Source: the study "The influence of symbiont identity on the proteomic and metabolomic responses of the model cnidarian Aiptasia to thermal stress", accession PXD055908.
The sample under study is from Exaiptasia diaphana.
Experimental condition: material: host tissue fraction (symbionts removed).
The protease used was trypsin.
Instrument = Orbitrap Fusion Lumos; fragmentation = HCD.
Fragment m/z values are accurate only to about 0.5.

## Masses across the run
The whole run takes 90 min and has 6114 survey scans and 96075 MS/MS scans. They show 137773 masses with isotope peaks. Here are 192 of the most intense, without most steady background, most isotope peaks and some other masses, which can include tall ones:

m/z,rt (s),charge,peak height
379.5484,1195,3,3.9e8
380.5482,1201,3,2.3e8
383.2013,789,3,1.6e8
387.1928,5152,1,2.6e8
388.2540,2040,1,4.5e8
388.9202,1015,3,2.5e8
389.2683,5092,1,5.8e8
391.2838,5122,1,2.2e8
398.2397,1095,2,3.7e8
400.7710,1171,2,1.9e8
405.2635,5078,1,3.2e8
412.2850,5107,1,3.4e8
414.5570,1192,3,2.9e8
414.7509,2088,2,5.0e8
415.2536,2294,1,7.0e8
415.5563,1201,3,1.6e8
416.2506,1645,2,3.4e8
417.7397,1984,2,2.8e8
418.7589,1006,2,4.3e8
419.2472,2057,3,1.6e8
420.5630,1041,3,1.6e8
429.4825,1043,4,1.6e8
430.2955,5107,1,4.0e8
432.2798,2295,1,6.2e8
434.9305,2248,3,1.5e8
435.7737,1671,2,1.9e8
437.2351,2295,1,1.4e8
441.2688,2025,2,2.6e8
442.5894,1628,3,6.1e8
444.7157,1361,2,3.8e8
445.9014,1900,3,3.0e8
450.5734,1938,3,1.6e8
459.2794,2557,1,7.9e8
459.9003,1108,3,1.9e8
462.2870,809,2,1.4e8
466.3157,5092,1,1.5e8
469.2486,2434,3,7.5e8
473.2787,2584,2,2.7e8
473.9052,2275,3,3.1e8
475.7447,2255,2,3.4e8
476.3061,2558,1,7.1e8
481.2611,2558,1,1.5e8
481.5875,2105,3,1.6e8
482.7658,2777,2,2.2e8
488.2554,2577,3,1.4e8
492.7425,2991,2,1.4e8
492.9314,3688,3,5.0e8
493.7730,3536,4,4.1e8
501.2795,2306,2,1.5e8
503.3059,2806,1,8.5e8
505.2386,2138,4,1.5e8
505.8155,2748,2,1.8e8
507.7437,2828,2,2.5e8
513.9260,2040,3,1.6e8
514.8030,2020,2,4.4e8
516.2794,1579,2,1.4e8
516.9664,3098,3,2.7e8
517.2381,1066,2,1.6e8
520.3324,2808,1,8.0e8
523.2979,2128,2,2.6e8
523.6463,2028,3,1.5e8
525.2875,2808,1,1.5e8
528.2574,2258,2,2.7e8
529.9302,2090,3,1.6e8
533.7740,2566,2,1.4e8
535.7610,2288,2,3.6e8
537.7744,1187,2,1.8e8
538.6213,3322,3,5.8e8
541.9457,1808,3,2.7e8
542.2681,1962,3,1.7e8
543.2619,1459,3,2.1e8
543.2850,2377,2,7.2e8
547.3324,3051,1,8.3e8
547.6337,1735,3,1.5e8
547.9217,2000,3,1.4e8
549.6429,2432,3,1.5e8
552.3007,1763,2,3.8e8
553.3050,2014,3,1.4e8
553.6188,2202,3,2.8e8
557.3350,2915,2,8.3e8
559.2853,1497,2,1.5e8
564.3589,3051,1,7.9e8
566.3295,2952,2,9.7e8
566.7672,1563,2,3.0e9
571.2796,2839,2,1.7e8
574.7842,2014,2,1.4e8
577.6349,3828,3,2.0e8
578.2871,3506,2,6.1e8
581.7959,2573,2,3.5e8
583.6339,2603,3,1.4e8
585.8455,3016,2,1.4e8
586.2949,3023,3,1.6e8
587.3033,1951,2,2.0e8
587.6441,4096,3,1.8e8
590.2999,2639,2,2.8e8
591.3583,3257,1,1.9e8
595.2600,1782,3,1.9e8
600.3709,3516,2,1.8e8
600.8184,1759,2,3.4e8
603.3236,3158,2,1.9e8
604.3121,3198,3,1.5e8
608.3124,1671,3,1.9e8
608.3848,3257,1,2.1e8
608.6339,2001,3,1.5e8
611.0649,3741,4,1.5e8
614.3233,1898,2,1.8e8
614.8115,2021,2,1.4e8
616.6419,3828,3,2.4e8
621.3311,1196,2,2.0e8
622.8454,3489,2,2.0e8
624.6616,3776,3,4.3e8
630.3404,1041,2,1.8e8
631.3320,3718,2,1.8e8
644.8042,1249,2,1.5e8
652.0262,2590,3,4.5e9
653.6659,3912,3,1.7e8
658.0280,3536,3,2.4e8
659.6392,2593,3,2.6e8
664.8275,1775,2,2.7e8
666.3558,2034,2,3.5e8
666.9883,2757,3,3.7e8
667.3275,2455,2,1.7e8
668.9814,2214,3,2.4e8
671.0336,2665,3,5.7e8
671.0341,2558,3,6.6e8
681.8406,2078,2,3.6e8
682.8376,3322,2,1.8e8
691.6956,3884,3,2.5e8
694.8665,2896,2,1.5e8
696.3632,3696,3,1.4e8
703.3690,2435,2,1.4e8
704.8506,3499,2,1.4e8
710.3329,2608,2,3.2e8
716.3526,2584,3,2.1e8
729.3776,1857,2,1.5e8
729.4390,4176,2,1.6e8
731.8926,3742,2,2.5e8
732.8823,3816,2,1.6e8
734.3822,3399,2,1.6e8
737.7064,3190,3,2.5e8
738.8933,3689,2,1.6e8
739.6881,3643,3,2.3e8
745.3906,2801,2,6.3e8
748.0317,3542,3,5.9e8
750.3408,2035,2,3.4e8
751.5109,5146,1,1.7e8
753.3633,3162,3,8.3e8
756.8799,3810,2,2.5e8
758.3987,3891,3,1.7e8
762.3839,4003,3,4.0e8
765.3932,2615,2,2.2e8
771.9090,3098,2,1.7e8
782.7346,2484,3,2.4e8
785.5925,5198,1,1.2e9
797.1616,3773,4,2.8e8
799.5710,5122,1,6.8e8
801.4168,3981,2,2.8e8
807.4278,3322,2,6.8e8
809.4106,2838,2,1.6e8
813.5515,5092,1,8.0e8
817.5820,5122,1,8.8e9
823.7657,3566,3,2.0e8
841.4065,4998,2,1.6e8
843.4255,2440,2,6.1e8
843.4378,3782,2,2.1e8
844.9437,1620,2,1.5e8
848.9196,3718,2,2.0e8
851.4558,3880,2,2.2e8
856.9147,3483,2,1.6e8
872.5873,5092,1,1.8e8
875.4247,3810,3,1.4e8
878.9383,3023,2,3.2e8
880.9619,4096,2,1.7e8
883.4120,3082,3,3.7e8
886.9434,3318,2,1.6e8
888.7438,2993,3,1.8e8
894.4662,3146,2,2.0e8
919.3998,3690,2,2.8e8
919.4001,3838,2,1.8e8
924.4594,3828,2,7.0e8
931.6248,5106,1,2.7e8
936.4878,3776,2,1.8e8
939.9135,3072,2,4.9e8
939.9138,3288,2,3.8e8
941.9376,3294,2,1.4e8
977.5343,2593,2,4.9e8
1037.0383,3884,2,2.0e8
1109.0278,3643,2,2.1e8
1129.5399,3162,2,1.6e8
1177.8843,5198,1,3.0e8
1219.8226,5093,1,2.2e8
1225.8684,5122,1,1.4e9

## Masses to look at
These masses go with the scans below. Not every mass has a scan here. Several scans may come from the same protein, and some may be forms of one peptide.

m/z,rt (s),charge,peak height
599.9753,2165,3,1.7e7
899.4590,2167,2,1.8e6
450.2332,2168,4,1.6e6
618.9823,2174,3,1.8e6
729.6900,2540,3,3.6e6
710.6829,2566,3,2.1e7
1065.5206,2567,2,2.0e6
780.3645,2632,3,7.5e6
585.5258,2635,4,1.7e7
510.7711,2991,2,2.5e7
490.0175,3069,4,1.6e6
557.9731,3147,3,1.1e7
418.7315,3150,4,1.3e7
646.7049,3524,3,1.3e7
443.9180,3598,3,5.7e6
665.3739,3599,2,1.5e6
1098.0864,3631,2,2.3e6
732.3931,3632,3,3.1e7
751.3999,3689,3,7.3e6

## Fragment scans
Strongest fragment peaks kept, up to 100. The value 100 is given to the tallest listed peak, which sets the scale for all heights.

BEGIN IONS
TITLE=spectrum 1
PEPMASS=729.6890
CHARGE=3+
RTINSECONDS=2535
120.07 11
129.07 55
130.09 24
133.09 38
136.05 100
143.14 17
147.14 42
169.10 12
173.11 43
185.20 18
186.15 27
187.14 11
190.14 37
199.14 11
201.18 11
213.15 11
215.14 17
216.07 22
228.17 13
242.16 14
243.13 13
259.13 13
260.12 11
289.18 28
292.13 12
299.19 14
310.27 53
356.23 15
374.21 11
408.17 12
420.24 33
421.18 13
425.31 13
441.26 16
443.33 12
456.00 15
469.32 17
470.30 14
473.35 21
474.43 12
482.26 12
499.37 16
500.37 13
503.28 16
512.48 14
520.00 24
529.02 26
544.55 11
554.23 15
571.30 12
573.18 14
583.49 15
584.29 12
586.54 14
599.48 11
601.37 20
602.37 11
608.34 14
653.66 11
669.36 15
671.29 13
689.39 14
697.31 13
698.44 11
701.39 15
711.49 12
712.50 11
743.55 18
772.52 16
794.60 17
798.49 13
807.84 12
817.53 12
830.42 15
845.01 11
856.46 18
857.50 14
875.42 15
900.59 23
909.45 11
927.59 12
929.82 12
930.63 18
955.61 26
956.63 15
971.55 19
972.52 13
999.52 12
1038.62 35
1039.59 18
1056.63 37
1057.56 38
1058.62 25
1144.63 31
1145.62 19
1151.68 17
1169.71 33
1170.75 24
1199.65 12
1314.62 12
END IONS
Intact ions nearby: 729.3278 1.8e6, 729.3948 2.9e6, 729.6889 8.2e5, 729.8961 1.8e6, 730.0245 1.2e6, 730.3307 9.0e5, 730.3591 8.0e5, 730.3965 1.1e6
Matched peaks: 147.14 y1 +K; 310.27 y2 +Y; 601.37 y4 +PH[Carbamidomethyl]; 830.42 y6 +DN; 1057.56 y9 +GGL; 1144.63 y10 +S; 1314.62 y12 +AV; 845.01 y16²⁺; 186.15 b2 +AN; 499.37 b5 +ANQ; 169.10 b2-NH3; 482.26 b5-NH3; 856.46 b9-NH3; 930.63 b19-H2O²⁺; 129.07 y1-H2O or b3²⁺; 120.07 imm(F); 136.05 imm(Y); 1145.62 y10 13C
Ranking:
* ANANQGFGIAVSGGLDNPH[Carbamidomethyl]YK | 75%
* anything else | 25%
From: Tight junction protein ZO-1-like (A0A913X555), if the peptide is right

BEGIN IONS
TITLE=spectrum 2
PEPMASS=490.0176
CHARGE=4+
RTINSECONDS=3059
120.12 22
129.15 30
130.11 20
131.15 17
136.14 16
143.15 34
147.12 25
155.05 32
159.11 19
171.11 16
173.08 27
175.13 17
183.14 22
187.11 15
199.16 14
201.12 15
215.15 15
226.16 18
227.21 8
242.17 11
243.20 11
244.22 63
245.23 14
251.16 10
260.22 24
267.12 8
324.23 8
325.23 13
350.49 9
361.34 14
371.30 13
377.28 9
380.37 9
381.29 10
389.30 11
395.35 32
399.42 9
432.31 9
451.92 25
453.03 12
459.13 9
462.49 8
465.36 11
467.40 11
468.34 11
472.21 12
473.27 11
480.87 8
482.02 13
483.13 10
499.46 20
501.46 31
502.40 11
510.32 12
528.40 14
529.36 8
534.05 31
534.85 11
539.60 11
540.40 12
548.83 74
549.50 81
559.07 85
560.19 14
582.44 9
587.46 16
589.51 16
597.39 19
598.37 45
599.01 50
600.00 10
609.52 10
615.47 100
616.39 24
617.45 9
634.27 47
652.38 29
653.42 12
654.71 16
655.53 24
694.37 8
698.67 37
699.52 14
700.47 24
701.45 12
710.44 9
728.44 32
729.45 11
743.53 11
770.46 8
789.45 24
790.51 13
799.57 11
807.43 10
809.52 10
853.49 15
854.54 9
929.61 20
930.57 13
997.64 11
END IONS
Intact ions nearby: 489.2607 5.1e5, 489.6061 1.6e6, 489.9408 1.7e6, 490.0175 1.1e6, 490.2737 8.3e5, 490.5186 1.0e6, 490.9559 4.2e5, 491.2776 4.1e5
Matched peaks: 175.13 y1 +R; 361.34 y3 +GE; 652.38 y5 +YK; 789.45 y6 +H; 395.35 y6²⁺; 501.46 y8²⁺ +VL; 559.07 y9²⁺ +D; 399.42 b3 +ERI; 728.44 b6 +ESL; 381.29 b3-H2O; 510.32 b4-H2O; 598.37 b5-NH3; 710.44 b6-H2O; 371.30 a3; 528.40 b4 or b9²⁺; 615.47 y10²⁺ or b5; 136.14 imm(Y); 729.45 b6 13C; 790.51 y6 13C
Ranking:
* ERIESLLDVLHYKGER | 99%
From: Tight junction protein ZO-1-like (A0A913X555)

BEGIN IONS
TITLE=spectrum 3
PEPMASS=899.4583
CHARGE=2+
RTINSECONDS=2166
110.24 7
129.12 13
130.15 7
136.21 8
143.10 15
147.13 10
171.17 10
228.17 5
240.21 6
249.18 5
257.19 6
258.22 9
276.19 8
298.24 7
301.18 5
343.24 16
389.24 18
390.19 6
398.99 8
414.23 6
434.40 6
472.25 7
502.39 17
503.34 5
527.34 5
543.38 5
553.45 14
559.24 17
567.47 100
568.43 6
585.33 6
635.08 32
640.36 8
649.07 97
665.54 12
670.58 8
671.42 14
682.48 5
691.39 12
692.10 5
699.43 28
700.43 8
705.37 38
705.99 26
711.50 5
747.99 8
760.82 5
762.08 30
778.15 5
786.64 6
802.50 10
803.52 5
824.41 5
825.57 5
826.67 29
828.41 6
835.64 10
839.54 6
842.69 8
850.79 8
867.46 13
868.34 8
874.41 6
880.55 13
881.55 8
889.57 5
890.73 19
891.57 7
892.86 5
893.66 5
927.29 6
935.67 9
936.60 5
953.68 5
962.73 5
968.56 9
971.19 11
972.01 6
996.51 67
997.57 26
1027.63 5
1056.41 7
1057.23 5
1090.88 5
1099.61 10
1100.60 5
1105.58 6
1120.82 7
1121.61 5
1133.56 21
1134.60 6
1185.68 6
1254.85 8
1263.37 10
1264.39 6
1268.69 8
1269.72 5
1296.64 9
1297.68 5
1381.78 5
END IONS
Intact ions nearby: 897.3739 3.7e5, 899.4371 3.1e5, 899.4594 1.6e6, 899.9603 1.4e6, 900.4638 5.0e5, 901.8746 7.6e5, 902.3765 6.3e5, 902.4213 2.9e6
Matched peaks: 147.13 y1 +K; 276.19 y2 +E; 389.24 y3 +L; 502.39 y4 +I; 665.54 y5 +Y; 802.50 y6 +H; 1099.61 y9 +PAE; 228.17 b2 +RA; 343.24 b3 +D; 472.25 b4 +E; 585.33 b5 +L; 699.43 b6 +N; 398.99 b7²⁺ +P; 867.46 b8 +A; 996.51 b9 +E; 1133.56 b10 +H; 1296.64 b11 +Y; 649.07 b11²⁺; 705.37 b12²⁺ +I; 762.08 b13²⁺ +L; 826.67 b14²⁺ +E; 258.22 y2-H2O; 682.48 b6-NH3; 671.42 a6; 968.56 a9; 1105.58 a10; 1268.69 a11; 1381.78 a12; 129.12 a1 or y1-H2O; 567.47 b10²⁺ or b5-H2O; 890.73 precursor-H2O²⁺; 110.24 imm(H); 136.21 imm(Y); 390.19 y3 13C; 503.34 y4 13C; 700.43 b6 13C; 803.52 y6 13C; 868.34 b8 13C; 997.57 b9 13C; 1100.60 y9 13C; 1134.60 b10 13C; 1297.68 b11 13C
Ranking:
* RADELNPAEHYILEK | 99%
From: Tight junction protein ZO-1-like (A0A913X555)

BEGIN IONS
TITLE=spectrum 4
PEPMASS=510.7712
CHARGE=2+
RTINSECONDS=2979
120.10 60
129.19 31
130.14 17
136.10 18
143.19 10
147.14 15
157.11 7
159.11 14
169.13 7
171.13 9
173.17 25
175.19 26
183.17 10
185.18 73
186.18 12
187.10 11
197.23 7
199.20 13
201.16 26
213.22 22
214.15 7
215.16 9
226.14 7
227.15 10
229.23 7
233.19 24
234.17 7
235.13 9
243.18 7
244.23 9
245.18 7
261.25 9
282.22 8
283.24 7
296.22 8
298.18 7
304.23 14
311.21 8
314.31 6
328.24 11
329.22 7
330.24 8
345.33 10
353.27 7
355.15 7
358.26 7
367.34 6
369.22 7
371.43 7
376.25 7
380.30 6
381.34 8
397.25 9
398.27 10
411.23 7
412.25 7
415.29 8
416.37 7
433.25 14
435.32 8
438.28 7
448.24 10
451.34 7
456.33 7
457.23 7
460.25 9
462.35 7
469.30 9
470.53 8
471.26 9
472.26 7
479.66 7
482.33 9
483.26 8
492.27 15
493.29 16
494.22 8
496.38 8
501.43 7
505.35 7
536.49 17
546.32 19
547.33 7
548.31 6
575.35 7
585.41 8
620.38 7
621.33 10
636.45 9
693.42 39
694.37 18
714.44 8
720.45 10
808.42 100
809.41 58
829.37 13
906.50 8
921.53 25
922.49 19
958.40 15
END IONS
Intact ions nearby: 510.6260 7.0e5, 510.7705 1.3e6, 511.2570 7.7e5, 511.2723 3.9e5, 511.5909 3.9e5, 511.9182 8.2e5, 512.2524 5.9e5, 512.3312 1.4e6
Matched peaks: 175.19 y1 +R; 304.23 y2 +E; 433.25 y3 +E; 546.32 y4 +L; 693.42 y5 +F; 808.42 y6 +D; 921.53 y7 +L; 213.22 b2 +VL; 328.24 b3 +D; 415.29 y3-H2O; 457.23 b4-H2O; 185.18 a2; 120.10 imm(F); 547.33 y4 13C; 694.37 y5 13C; 809.41 y6 13C; 922.49 y7 13C
Ranking:
* VLDFLEER | 99%
From: Tight junction protein ZO-1-like (A0A913X555)

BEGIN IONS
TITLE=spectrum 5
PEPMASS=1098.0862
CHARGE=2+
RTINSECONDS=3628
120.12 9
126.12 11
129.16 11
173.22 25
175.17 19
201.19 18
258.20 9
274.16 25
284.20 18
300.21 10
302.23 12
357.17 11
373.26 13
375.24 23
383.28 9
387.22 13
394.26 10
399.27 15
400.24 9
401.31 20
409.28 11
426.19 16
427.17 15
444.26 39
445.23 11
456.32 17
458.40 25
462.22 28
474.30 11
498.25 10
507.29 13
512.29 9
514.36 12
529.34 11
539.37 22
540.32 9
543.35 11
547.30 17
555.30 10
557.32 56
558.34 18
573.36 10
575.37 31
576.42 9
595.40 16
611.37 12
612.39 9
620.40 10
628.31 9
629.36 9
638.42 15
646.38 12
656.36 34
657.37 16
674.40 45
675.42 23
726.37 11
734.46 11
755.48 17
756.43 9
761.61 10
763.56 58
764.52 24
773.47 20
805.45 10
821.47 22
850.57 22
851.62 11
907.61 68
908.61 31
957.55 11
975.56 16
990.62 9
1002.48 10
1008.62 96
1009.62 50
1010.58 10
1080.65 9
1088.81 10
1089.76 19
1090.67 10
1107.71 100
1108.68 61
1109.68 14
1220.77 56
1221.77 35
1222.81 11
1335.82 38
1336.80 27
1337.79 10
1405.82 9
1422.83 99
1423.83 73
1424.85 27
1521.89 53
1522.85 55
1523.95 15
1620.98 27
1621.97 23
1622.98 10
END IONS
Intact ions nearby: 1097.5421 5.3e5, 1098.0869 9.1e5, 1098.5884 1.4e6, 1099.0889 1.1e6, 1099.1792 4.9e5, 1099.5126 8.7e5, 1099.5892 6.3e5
Matched peaks: 175.17 y1 +R; 401.31 y3 +LL; 458.40 y4 +G; 595.40 y5 +H; 763.56 y7 +PA; 850.57 y8 +S; 907.61 y9 +G; 1008.62 y10 +T; 1107.71 y11 +V; 1220.77 y12 +I; 1335.82 y13 +D; 1422.83 y14 +S; 1521.89 y15 +V; 761.61 y15²⁺; 1620.98 y16 +V; 274.16 b3 +TGD; 375.24 b4 +T; 462.22 b5 +S; 575.37 b6 +I; 674.40 b7 +V; 773.47 b8 +V; 975.56 b10 +SD; 383.28 y3-H2O; 990.62 y10-H2O; 1405.82 y14-NH3; 357.17 b4-H2O; 444.26 b5-H2O; 557.32 b6-H2O; 656.36 b7-H2O; 755.48 b8-H2O; 957.55 b10-H2O; 547.30 a6; 646.38 a7; 445.23 b5-H2O 13C; 558.34 b6-H2O 13C; 576.42 b6 13C; 657.37 b7-H2O 13C; 675.42 b7 13C; 756.43 b8-H2O 13C; 764.52 y7 13C; 851.62 y8 13C; 908.61 y9 13C; 1009.62 y10 13C; 1108.68 y11 13C; 1221.77 y12 13C; 1336.80 y13 13C; 1423.83 y14 13C; 1522.85 y15 13C; 1621.97 y16 13C
Ranking:
* TGDTSIVVSDIVTGSPAHGLLR | 99%
From: Tight junction protein ZO-1-like (A0A913X555)

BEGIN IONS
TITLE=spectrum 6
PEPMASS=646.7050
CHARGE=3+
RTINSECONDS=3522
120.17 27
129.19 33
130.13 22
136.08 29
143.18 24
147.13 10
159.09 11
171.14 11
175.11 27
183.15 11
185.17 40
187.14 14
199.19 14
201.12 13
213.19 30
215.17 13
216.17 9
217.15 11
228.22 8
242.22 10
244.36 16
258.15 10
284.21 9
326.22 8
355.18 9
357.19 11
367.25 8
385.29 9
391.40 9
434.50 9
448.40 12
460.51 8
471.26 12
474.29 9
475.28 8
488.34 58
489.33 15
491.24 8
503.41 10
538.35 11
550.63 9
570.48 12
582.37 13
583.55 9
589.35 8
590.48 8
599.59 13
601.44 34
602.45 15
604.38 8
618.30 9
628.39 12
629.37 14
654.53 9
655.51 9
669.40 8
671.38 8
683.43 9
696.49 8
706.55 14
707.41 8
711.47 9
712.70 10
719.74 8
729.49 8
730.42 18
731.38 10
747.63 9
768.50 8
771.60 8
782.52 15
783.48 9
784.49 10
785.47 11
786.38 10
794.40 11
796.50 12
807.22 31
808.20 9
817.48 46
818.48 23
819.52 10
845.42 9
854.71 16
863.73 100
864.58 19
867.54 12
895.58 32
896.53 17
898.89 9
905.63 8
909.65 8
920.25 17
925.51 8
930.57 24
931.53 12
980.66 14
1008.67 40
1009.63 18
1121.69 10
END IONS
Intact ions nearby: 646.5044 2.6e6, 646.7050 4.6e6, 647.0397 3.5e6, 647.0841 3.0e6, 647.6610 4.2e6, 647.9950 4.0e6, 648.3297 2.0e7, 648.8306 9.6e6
Matched peaks: 175.11 y1 +R; 488.34 y4 +PTD; 601.44 y5 +L; 730.42 y6 +E; 817.48 y7 +S; 930.57 y8 +L; 771.60 y13²⁺; 807.22 y14²⁺ +A; 863.73 y15²⁺ +L; 920.25 y16²⁺ +L; 213.19 b2 +VL; 326.22 b3 +L; 782.52 b7; 895.58 b8 +I; 448.40 b8²⁺; 1008.67 b9 +L; 1121.69 b10 +L; 669.40 b12²⁺ +SE; 185.17 a2; 489.33 y4 13C; 602.45 y5 13C; 731.38 y6 13C; 783.48 b7 13C; 818.48 y7 13C; 896.53 b8 13C; 931.53 y8 13C; 1009.63 b9 13C
Ranking:
* VLLANRDILLSELPTDR | 99%
From: Tight junction protein ZO-1-like (A0A913X555)

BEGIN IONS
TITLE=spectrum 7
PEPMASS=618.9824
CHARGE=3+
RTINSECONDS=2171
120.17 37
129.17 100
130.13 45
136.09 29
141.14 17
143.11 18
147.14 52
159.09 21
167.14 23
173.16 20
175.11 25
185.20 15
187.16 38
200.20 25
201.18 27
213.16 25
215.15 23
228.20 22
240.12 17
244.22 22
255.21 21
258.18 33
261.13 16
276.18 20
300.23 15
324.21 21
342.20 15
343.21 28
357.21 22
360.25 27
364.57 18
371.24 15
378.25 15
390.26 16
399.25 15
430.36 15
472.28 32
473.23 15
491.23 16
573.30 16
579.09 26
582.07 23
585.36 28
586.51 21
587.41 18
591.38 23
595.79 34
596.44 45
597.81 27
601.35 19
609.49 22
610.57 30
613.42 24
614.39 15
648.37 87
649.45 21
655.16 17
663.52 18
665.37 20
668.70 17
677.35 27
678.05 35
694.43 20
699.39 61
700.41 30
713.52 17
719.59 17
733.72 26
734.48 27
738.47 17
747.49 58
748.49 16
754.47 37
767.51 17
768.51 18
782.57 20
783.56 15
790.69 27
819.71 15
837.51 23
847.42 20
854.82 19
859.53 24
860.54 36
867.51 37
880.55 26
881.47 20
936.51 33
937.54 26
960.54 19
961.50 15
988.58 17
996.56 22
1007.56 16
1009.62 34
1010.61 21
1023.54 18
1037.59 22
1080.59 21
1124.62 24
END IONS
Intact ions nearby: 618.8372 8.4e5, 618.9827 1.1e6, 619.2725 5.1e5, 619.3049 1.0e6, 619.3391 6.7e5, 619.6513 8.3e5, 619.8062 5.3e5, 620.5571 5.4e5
Against scan 3, this peptide measures about 57.02 Da heavier. Recurring here: that scan's b4, b5, b6, b8, b9, y1, y2 and y5. Moved by the same mass, divided by the ion's charge: that scan's b11²⁺ to 677.35, b13²⁺ to 790.69, y6 to 859.53.
Matched peaks: 147.14 y1 +K; 276.18 y2 +E; 665.37 y5 +YIL; 859.53 y6 +H[Carbamidomethyl]; 988.58 y7 +E; 579.09 y9²⁺ +PA; 228.20 b2 +RA; 343.21 b3 +D; 472.28 b4 +E; 585.36 b5 +L; 699.39 b6 +N; 867.51 b8 +PA; 996.56 b9 +E; 595.79 b10²⁺ +H[Carbamidomethyl]; 677.35 b11²⁺ +Y; 790.69 b13²⁺ +IL; 258.18 y2-H2O; 371.24 y3-H2O; 648.37 y5-NH3; 200.20 a2; 129.17 a1 or y1-H2O; 136.09 imm(Y); 649.45 y5-NH3 13C; 700.41 b6 13C
Ranking:
* RADELNPAEH[Carbamidomethyl]YILEK | 90%
From: Tight junction protein ZO-1-like (A0A913X555)

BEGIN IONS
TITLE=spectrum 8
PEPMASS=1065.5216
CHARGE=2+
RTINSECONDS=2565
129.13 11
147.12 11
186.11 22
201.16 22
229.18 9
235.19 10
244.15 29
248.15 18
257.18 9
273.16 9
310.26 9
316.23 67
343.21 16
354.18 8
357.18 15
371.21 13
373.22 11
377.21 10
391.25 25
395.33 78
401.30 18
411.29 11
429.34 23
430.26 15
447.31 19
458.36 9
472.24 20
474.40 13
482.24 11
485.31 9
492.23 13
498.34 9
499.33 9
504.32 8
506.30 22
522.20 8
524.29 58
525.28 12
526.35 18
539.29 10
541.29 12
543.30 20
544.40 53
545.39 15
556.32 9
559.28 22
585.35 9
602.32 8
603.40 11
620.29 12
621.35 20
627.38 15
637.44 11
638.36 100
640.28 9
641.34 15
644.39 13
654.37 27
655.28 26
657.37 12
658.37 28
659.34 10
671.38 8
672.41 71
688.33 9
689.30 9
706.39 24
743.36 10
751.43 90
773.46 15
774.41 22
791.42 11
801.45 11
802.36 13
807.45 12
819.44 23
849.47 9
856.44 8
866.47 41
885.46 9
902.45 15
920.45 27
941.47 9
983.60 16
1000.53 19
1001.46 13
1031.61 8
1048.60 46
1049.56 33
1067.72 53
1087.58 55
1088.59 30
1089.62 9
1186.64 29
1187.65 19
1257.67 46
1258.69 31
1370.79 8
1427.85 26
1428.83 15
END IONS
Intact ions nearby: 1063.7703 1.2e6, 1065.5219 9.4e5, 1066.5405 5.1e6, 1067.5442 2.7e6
Matched peaks: 147.12 y1 +K; 310.26 y2 +Y; 447.31 y3 +H; 544.40 y4 +P; 658.37 y5 +N; 773.46 y6 +D; 1000.53 y9 +GGL; 1087.58 y10 +S; 1186.64 y11 +V; 1257.67 y12 +A; 1370.79 y13 +I; 1427.85 y14 +G; 186.11 b2 +AN; 257.18 b3 +A; 371.21 b4 +N; 499.33 b5 +Q; 556.32 b6 +G; 129.13 y1-H2O; 526.35 y4-H2O; 641.34 y5-NH3; 354.18 b4-NH3; 482.24 b5-NH3; 539.29 b6-NH3; 743.36 b8-NH3; 856.44 b9-NH3; 229.18 a3; 343.21 a4; 545.39 y4 13C; 659.34 y5 13C; 1001.46 y9 13C; 1088.59 y10 13C; 1258.69 y12 13C; 1428.83 y14 13C
Ranking:
* ANANQGFGIAVSGGLDNPHYK | 99%
From: Tight junction protein ZO-1-like (A0A913X555)

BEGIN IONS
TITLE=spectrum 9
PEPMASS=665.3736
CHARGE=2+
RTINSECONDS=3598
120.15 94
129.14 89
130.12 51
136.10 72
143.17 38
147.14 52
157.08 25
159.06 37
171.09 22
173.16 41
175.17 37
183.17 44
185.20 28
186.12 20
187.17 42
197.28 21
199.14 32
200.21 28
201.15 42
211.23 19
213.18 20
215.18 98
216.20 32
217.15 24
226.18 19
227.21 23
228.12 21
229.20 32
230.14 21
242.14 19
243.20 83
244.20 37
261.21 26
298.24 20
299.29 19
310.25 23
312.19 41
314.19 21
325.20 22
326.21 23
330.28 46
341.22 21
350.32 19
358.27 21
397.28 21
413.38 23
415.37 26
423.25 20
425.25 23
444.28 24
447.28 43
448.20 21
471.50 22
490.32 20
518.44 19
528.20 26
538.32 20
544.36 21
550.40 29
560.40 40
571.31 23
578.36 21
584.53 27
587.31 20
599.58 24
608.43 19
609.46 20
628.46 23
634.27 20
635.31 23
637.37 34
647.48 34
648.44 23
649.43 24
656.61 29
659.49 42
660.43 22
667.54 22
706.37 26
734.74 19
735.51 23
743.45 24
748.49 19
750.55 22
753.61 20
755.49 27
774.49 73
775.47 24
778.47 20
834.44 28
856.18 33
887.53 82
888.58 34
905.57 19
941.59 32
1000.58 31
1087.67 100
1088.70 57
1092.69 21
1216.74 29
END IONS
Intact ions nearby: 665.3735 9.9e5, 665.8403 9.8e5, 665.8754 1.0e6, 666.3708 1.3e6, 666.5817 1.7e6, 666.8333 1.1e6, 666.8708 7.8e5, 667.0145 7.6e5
Matched peaks: 147.14 y1 +K; 310.25 y2 +Y; 447.28 y3 +H; 560.40 y4 +L; 659.49 y5 +V; 774.49 y6 +D; 887.53 y7 +L; 444.28 y7²⁺; 1000.58 y8 +L; 1087.67 y9 +S; 544.36 y9²⁺; 1216.74 y10 +E; 243.20 b2 +IE; 129.14 y1-H2O; 312.19 b3-H2O; 425.25 b4-H2O; 538.32 b5-H2O; 215.18 a2; 415.37 a4; 330.28 b3 or y5²⁺; 656.61 precursor-H2O²⁺; 136.10 imm(Y); 660.43 y5 13C; 775.47 y6 13C; 888.58 y7 13C; 1088.70 y9 13C
Ranking:
* IESLLDVLHYK | 99%
From: Tight junction protein ZO-1-like (A0A913X555)

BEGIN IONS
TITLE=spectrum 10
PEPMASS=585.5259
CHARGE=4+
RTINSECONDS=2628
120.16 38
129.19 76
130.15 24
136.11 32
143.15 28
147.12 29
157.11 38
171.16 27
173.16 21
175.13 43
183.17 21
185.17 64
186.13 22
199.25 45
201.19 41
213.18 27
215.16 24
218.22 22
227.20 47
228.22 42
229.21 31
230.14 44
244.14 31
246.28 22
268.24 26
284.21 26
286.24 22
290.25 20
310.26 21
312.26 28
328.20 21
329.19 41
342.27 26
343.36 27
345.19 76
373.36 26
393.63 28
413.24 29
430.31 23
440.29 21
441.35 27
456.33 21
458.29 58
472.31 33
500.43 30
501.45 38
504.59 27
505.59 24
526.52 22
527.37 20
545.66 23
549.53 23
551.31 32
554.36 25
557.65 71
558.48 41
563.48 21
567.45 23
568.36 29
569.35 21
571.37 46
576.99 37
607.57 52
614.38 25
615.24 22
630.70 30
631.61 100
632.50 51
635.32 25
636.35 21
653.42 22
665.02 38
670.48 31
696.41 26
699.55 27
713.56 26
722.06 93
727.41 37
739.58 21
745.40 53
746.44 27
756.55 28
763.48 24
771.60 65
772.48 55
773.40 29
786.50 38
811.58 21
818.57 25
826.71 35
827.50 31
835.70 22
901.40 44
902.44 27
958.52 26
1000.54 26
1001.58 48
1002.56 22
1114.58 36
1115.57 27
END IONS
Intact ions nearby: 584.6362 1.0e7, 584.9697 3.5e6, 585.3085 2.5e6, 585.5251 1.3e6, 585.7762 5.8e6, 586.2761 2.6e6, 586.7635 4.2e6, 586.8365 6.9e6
Matched peaks: 175.13 y1 +R; 312.26 y2 +H; 635.32 y4 +C[Carbamidomethyl]Y; 901.40 y6 +EH; 1000.54 y7 +V; 1114.58 y8 +N; 607.57 y9²⁺ +V; 665.02 y10²⁺ +D; 722.06 y11²⁺ +N; 771.60 y12²⁺ +V; 835.70 y13²⁺ +Q; 230.14 b2 +DN; 345.19 b3 +D; 458.29 b4 +I; 571.37 b5 +I; 440.29 b4-H2O; 554.36 b5-NH3; 653.42 b6-NH3; 430.31 a4; 670.48 b12²⁺ or b6; 136.11 imm(Y); 902.44 y6 13C; 1115.57 y8 13C
Ranking:
* DNDIIVQVNDVNVEHC[Carbamidomethyl]YHR | 99%
From: Tight junction protein ZO-1-like (A0A913X555)

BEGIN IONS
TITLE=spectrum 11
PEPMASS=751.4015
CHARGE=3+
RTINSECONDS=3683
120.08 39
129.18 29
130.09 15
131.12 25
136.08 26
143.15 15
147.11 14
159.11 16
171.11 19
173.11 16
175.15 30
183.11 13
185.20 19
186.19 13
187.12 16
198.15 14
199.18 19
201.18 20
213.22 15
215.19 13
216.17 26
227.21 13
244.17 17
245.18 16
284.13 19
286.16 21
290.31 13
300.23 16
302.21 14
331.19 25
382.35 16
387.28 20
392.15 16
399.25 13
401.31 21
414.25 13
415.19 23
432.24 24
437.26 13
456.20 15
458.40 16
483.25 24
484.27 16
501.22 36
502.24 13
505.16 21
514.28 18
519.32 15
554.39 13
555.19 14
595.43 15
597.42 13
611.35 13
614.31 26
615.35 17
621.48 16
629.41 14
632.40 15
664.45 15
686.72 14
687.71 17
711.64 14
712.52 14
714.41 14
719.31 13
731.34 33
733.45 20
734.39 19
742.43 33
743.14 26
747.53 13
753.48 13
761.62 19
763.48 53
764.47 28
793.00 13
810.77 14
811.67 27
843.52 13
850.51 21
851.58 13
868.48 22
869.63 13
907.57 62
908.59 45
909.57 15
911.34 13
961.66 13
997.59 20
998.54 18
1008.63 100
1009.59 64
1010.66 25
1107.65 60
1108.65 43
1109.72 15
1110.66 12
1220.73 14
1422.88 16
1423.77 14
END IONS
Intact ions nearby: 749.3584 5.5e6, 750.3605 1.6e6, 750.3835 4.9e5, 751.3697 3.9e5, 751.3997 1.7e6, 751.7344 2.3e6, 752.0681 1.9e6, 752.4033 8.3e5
Against scan 5, the neutral mass is about 57.02 Da heavier. Recurring here: that scan's y7, y8, y9, y10, y11, y12, y14 and y15²⁺. Moved by the same mass: scan 5's b3 to 331.19, b4 to 432.24, b5 to 519.32, b6 to 632.40, b7 to 731.34.
Matched peaks: 175.15 y1 +R; 401.31 y3 +LL; 201.18 y3²⁺; 458.40 y4 +G; 595.43 y5 +H; 763.48 y7 +PA; 850.51 y8 +S; 907.57 y9 +G; 1008.63 y10 +T; 1107.65 y11 +V; 554.39 y11²⁺; 1220.73 y12 +I; 1422.88 y14 +SD; 761.62 y15²⁺ +V; 911.34 y18²⁺ +SIV; 961.66 y19²⁺ +T; 159.11 b1 +[Carbamidomethyl]-T; 216.17 b2 +G; 331.19 b3 +D; 432.24 b4 +T; 519.32 b5 +S; 632.40 b6 +I; 731.34 b7 +V; 198.15 b2-H2O; 414.25 b4-H2O; 501.22 b5-H2O; 614.31 b6-H2O; 664.45 b13-H2O²⁺; 131.12 a1; 502.24 b5-H2O 13C; 764.47 y7 13C; 851.58 y8 13C; 908.59 y9 13C; 1009.59 y10 13C; 1108.65 y11 13C; 1423.77 y14 13C
Ranking:
* [Carbamidomethyl]-TGDTSIVVSDIVTGSPAHGLLR | 90%
From: Tight junction protein ZO-1-like (A0A913X555)

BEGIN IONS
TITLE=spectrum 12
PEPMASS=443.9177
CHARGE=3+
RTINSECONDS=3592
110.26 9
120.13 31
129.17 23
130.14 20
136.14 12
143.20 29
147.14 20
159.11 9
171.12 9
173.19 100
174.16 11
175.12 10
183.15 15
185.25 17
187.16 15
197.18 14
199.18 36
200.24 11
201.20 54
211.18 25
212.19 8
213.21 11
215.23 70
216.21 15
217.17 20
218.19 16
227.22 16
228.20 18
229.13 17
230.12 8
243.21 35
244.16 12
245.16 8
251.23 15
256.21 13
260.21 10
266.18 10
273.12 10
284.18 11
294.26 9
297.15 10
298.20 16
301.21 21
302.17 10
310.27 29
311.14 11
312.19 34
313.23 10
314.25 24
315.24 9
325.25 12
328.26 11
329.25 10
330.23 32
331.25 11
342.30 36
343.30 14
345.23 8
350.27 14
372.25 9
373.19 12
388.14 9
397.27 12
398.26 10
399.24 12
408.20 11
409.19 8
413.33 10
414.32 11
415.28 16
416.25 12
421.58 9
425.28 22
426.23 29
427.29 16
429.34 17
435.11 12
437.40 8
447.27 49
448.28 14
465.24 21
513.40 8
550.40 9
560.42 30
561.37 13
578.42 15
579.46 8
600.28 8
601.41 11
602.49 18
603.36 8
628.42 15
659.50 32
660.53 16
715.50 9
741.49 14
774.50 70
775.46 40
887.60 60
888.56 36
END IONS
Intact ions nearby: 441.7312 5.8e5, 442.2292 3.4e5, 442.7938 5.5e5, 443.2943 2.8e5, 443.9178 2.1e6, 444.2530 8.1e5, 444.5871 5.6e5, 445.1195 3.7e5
The same neutral mass as scan 9, in a different charge state and at about the same time. Shared peaks include scan 9's b2, y1, y2, y3, y4, y5, y6 and y7.
Matched peaks: 147.14 y1 +K; 310.27 y2 +Y; 447.27 y3 +H; 560.42 y4 +L; 659.50 y5 +V; 774.50 y6 +D; 887.60 y7 +L; 243.21 b2 +IE; 129.17 y1-H2O; 429.34 y3-H2O; 312.19 b3-H2O; 425.28 b4-H2O; 215.23 a2; 330.23 b3 or y5²⁺; 136.14 imm(Y); 448.28 y3 13C; 561.37 y4 13C; 660.53 y5 13C; 775.46 y6 13C; 888.56 y7 13C
Ranking:
* IESLLDVLHYK | 99%
From: Tight junction protein ZO-1-like (A0A913X555)

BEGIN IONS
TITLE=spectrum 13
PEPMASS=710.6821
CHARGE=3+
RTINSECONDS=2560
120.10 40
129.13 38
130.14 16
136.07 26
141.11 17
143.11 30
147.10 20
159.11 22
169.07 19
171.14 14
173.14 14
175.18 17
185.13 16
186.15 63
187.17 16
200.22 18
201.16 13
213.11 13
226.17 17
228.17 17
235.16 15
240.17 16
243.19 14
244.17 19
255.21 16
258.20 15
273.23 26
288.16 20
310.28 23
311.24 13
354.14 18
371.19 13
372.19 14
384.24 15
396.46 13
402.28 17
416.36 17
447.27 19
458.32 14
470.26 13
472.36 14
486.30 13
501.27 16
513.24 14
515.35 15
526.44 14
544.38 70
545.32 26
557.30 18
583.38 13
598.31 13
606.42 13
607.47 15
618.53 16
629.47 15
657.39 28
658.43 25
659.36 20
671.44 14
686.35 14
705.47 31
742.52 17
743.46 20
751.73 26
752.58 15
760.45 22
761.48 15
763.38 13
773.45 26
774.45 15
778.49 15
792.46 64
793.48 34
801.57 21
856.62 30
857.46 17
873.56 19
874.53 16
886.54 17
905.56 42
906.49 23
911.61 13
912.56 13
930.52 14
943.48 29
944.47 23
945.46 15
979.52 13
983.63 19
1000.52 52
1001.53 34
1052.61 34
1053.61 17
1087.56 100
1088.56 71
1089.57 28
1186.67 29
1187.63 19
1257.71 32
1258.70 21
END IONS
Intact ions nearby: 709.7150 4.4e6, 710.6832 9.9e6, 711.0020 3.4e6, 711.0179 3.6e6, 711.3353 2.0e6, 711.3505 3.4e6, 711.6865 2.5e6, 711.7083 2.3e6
Same neutral mass as scan 8, in a different charge state and at about the same time. Shared peaks include scan 8's y3, y4, y5, y6, y9, y10, y11 and y12.
Matched peaks: 147.10 y1 +K; 310.28 y2 +Y; 447.27 y3 +H; 544.38 y4 +P; 658.43 y5 +N; 773.45 y6 +D; 886.54 y7 +L; 943.48 y8 +G; 1000.52 y9 +G; 1087.56 y10 +S; 1186.67 y11 +V; 1257.71 y12 +A; 629.47 y12²⁺; 186.15 b2 +AN; 371.19 b4 +AN; 760.45 b8; 873.56 b9 +I; 129.13 y1-H2O; 240.17 b3-NH3; 686.35 b7-NH3 or y13²⁺; 120.10 imm(F); 136.07 imm(Y); 545.32 y4 13C; 774.45 y6 13C; 1001.53 y9 13C; 1088.56 y10 13C; 1258.70 y12 13C
Ranking:
* ANANQGFGIAVSGGLDNPHYK | 99%
From: Tight junction protein ZO-1-like (A0A913X555)

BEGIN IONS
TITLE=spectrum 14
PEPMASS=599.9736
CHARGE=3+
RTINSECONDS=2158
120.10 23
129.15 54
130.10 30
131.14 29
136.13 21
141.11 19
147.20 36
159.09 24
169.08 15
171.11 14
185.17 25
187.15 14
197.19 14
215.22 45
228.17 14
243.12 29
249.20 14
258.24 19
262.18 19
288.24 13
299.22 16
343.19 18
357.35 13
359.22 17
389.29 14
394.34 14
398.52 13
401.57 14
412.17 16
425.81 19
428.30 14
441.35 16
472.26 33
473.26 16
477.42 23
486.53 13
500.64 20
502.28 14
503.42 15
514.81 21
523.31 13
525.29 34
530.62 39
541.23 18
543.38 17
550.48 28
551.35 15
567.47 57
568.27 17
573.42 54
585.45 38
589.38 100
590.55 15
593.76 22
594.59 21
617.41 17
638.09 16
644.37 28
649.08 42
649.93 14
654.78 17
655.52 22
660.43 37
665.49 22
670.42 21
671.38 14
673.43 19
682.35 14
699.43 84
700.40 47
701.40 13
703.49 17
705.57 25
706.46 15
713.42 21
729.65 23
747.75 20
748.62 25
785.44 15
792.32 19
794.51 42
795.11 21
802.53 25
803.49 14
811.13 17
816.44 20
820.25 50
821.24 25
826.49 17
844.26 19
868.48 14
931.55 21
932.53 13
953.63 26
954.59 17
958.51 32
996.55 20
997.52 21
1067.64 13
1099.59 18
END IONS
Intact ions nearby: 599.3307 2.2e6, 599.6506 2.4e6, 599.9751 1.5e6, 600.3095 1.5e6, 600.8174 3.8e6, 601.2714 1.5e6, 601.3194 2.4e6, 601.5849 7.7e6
Same neutral mass as scan 3, in a different charge state and at about the same time. Shared peaks include scan 3's b11²⁺, b12²⁺, b14²⁺, y1, y3, y5, y6 and y9.
Matched peaks: 147.20 y1 +K; 389.29 y3 +LE; 665.49 y5 +YI; 802.53 y6 +H; 931.55 y7 +E; 1099.59 y9 +PA; 550.48 y9²⁺; 228.17 b2 +RA; 343.19 b3 +D; 472.26 b4 +E; 585.45 b5 +L; 699.43 b6 +N; 996.55 b9 +PAE; 567.47 b10²⁺ +H; 649.08 b11²⁺ +Y; 705.57 b12²⁺ +I; 826.49 b14²⁺ +LE; 258.24 y2-H2O; 682.35 b6-NH3; 129.15 a1 or y1-H2O; 136.13 imm(Y); 700.40 b6 13C; 803.49 y6 13C; 932.53 y7 13C
Ranking:
* RADELNPAEHYILEK | 99%
From: Tight junction protein ZO-1-like (A0A913X555)

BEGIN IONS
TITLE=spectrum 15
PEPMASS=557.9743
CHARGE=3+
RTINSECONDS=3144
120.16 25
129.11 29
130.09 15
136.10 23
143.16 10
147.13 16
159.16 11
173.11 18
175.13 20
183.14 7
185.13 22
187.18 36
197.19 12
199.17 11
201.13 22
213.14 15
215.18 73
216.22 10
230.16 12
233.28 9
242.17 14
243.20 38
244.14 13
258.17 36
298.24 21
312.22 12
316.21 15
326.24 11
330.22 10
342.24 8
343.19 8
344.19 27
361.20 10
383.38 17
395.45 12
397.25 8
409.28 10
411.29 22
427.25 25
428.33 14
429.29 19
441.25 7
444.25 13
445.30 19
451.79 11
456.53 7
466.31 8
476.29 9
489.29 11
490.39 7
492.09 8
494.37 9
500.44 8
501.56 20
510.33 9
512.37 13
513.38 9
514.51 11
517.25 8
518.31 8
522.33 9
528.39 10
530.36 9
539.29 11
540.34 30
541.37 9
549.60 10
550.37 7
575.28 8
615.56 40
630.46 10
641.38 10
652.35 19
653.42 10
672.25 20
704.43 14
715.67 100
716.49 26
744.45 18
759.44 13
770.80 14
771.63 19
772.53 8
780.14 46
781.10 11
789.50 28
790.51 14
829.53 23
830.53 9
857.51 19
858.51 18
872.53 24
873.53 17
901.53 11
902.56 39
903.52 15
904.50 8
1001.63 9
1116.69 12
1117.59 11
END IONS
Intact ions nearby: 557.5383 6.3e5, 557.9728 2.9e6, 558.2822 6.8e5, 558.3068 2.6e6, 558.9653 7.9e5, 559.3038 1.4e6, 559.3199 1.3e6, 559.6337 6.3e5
Against scan 2, the neutral mass is about 285.14 Da lighter. Recurring here: scan 2's y1, y3, y5, y6 and y8²⁺.
Matched peaks: 175.13 y1 +R; 361.20 y3 +GE; 489.29 y4 +K; 652.35 y5 +Y; 789.50 y6 +H; 902.56 y7 +L; 451.79 y7²⁺; 1001.63 y8 +V; 501.56 y8²⁺; 1116.69 y9 +D; 615.56 y10²⁺ +L; 672.25 y11²⁺ +L; 715.67 y12²⁺ +S; 780.14 y13²⁺ +E; 243.20 b2 +IE; 330.22 b3 +S; 312.22 b3-H2O; 215.18 a2; 136.10 imm(Y); 790.51 y6 13C; 903.52 y7 13C
Ranking:
* IESLLDVLHYKGER | 99%
From: Tight junction protein ZO-1-like (A0A913X555)

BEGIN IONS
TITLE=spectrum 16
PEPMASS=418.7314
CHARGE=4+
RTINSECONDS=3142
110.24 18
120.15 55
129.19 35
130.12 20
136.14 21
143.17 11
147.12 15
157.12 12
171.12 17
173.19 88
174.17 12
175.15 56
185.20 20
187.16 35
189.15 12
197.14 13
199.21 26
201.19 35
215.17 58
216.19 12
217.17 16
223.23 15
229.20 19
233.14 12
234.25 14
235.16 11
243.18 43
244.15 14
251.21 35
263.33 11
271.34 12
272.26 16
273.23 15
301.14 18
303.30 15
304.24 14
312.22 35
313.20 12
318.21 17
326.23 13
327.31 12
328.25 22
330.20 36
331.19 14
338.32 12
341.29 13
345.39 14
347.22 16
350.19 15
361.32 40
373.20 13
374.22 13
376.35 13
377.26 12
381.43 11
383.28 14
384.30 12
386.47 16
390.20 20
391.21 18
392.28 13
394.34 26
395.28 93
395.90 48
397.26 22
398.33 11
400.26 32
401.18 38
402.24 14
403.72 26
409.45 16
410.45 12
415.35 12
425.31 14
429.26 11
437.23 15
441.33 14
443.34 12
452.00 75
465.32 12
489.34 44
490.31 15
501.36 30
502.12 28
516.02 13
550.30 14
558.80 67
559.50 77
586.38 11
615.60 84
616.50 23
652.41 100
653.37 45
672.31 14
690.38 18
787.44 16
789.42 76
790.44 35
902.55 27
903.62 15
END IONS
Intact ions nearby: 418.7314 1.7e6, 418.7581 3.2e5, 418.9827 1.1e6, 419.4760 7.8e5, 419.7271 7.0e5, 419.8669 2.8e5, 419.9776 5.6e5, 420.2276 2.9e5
The same neutral mass as scan 15, in a different charge state and at about the same time. Shared peaks include that scan's y3, y4, y5, y6, y7, y7²⁺, y8²⁺ and y10²⁺.
Matched peaks: 175.15 y1 +R; 304.24 y2 +E; 361.32 y3 +G; 489.34 y4 +K; 652.41 y5 +Y; 789.42 y6 +H; 395.28 y6²⁺; 902.55 y7 +L; 452.00 y7²⁺; 501.36 y8²⁺ +V; 558.80 y9²⁺ +D; 615.60 y10²⁺ +L; 243.18 b2 +IE; 330.20 b3 +S; 157.12 y1-H2O; 312.22 b3-H2O; 425.31 b4-H2O; 215.17 a2; 110.24 imm(H); 136.14 imm(Y); 490.31 y4 13C; 653.37 y5 13C; 790.44 y6 13C; 903.62 y7 13C
Ranking:
* IESLLDVLHYKGER | 99%
From: Tight junction protein ZO-1-like (A0A913X555)

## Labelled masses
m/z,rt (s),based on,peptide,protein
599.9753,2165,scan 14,RADELNPAEHYILEK,Tight junction protein ZO-1-like (A0A913X555)
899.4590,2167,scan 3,RADELNPAEHYILEK,Tight junction protein ZO-1-like (A0A913X555)
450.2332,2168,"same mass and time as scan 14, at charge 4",RADELNPAEHYILEK,Tight junction protein ZO-1-like (A0A913X555)
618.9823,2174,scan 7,RADELNPAEH[Carbamidomethyl]YILEK,Tight junction protein ZO-1-like (A0A913X555)
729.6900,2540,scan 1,ANANQGFGIAVSGGLDNPH[Carbamidomethyl]YK (uncertain),"Tight junction protein ZO-1-like (A0A913X555), if the peptide is right"
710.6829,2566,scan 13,ANANQGFGIAVSGGLDNPHYK,Tight junction protein ZO-1-like (A0A913X555)
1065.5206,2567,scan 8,ANANQGFGIAVSGGLDNPHYK,Tight junction protein ZO-1-like (A0A913X555)
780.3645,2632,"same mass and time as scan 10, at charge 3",DNDIIVQVNDVNVEHC[Carbamidomethyl]YHR,Tight junction protein ZO-1-like (A0A913X555)
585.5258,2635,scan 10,DNDIIVQVNDVNVEHC[Carbamidomethyl]YHR,Tight junction protein ZO-1-like (A0A913X555)
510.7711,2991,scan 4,VLDFLEER,Tight junction protein ZO-1-like (A0A913X555)
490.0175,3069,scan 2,ERIESLLDVLHYKGER,Tight junction protein ZO-1-like (A0A913X555)
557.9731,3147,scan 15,IESLLDVLHYKGER,Tight junction protein ZO-1-like (A0A913X555)
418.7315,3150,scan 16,IESLLDVLHYKGER,Tight junction protein ZO-1-like (A0A913X555)
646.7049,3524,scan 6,VLLANRDILLSELPTDR,Tight junction protein ZO-1-like (A0A913X555)
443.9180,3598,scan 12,IESLLDVLHYK,Tight junction protein ZO-1-like (A0A913X555)
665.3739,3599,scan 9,IESLLDVLHYK,Tight junction protein ZO-1-like (A0A913X555)
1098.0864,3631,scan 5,TGDTSIVVSDIVTGSPAHGLLR,Tight junction protein ZO-1-like (A0A913X555)
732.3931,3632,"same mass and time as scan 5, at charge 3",TGDTSIVVSDIVTGSPAHGLLR,Tight junction protein ZO-1-like (A0A913X555)
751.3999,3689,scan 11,[Carbamidomethyl]-TGDTSIVVSDIVTGSPAHGLLR,Tight junction protein ZO-1-like (A0A913X555)

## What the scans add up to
- Scans 2, 3, 4, 5, 6, 7, 8, 9, 10, 11, 12, 13, 14, 15 and 16: 9 peptides of Tight junction protein ZO-1-like (A0A913X555). These scans cover residues 10-34, 53-68, 200-214 and 222-283 of its 1708 residues. Scan 1 may belong here too.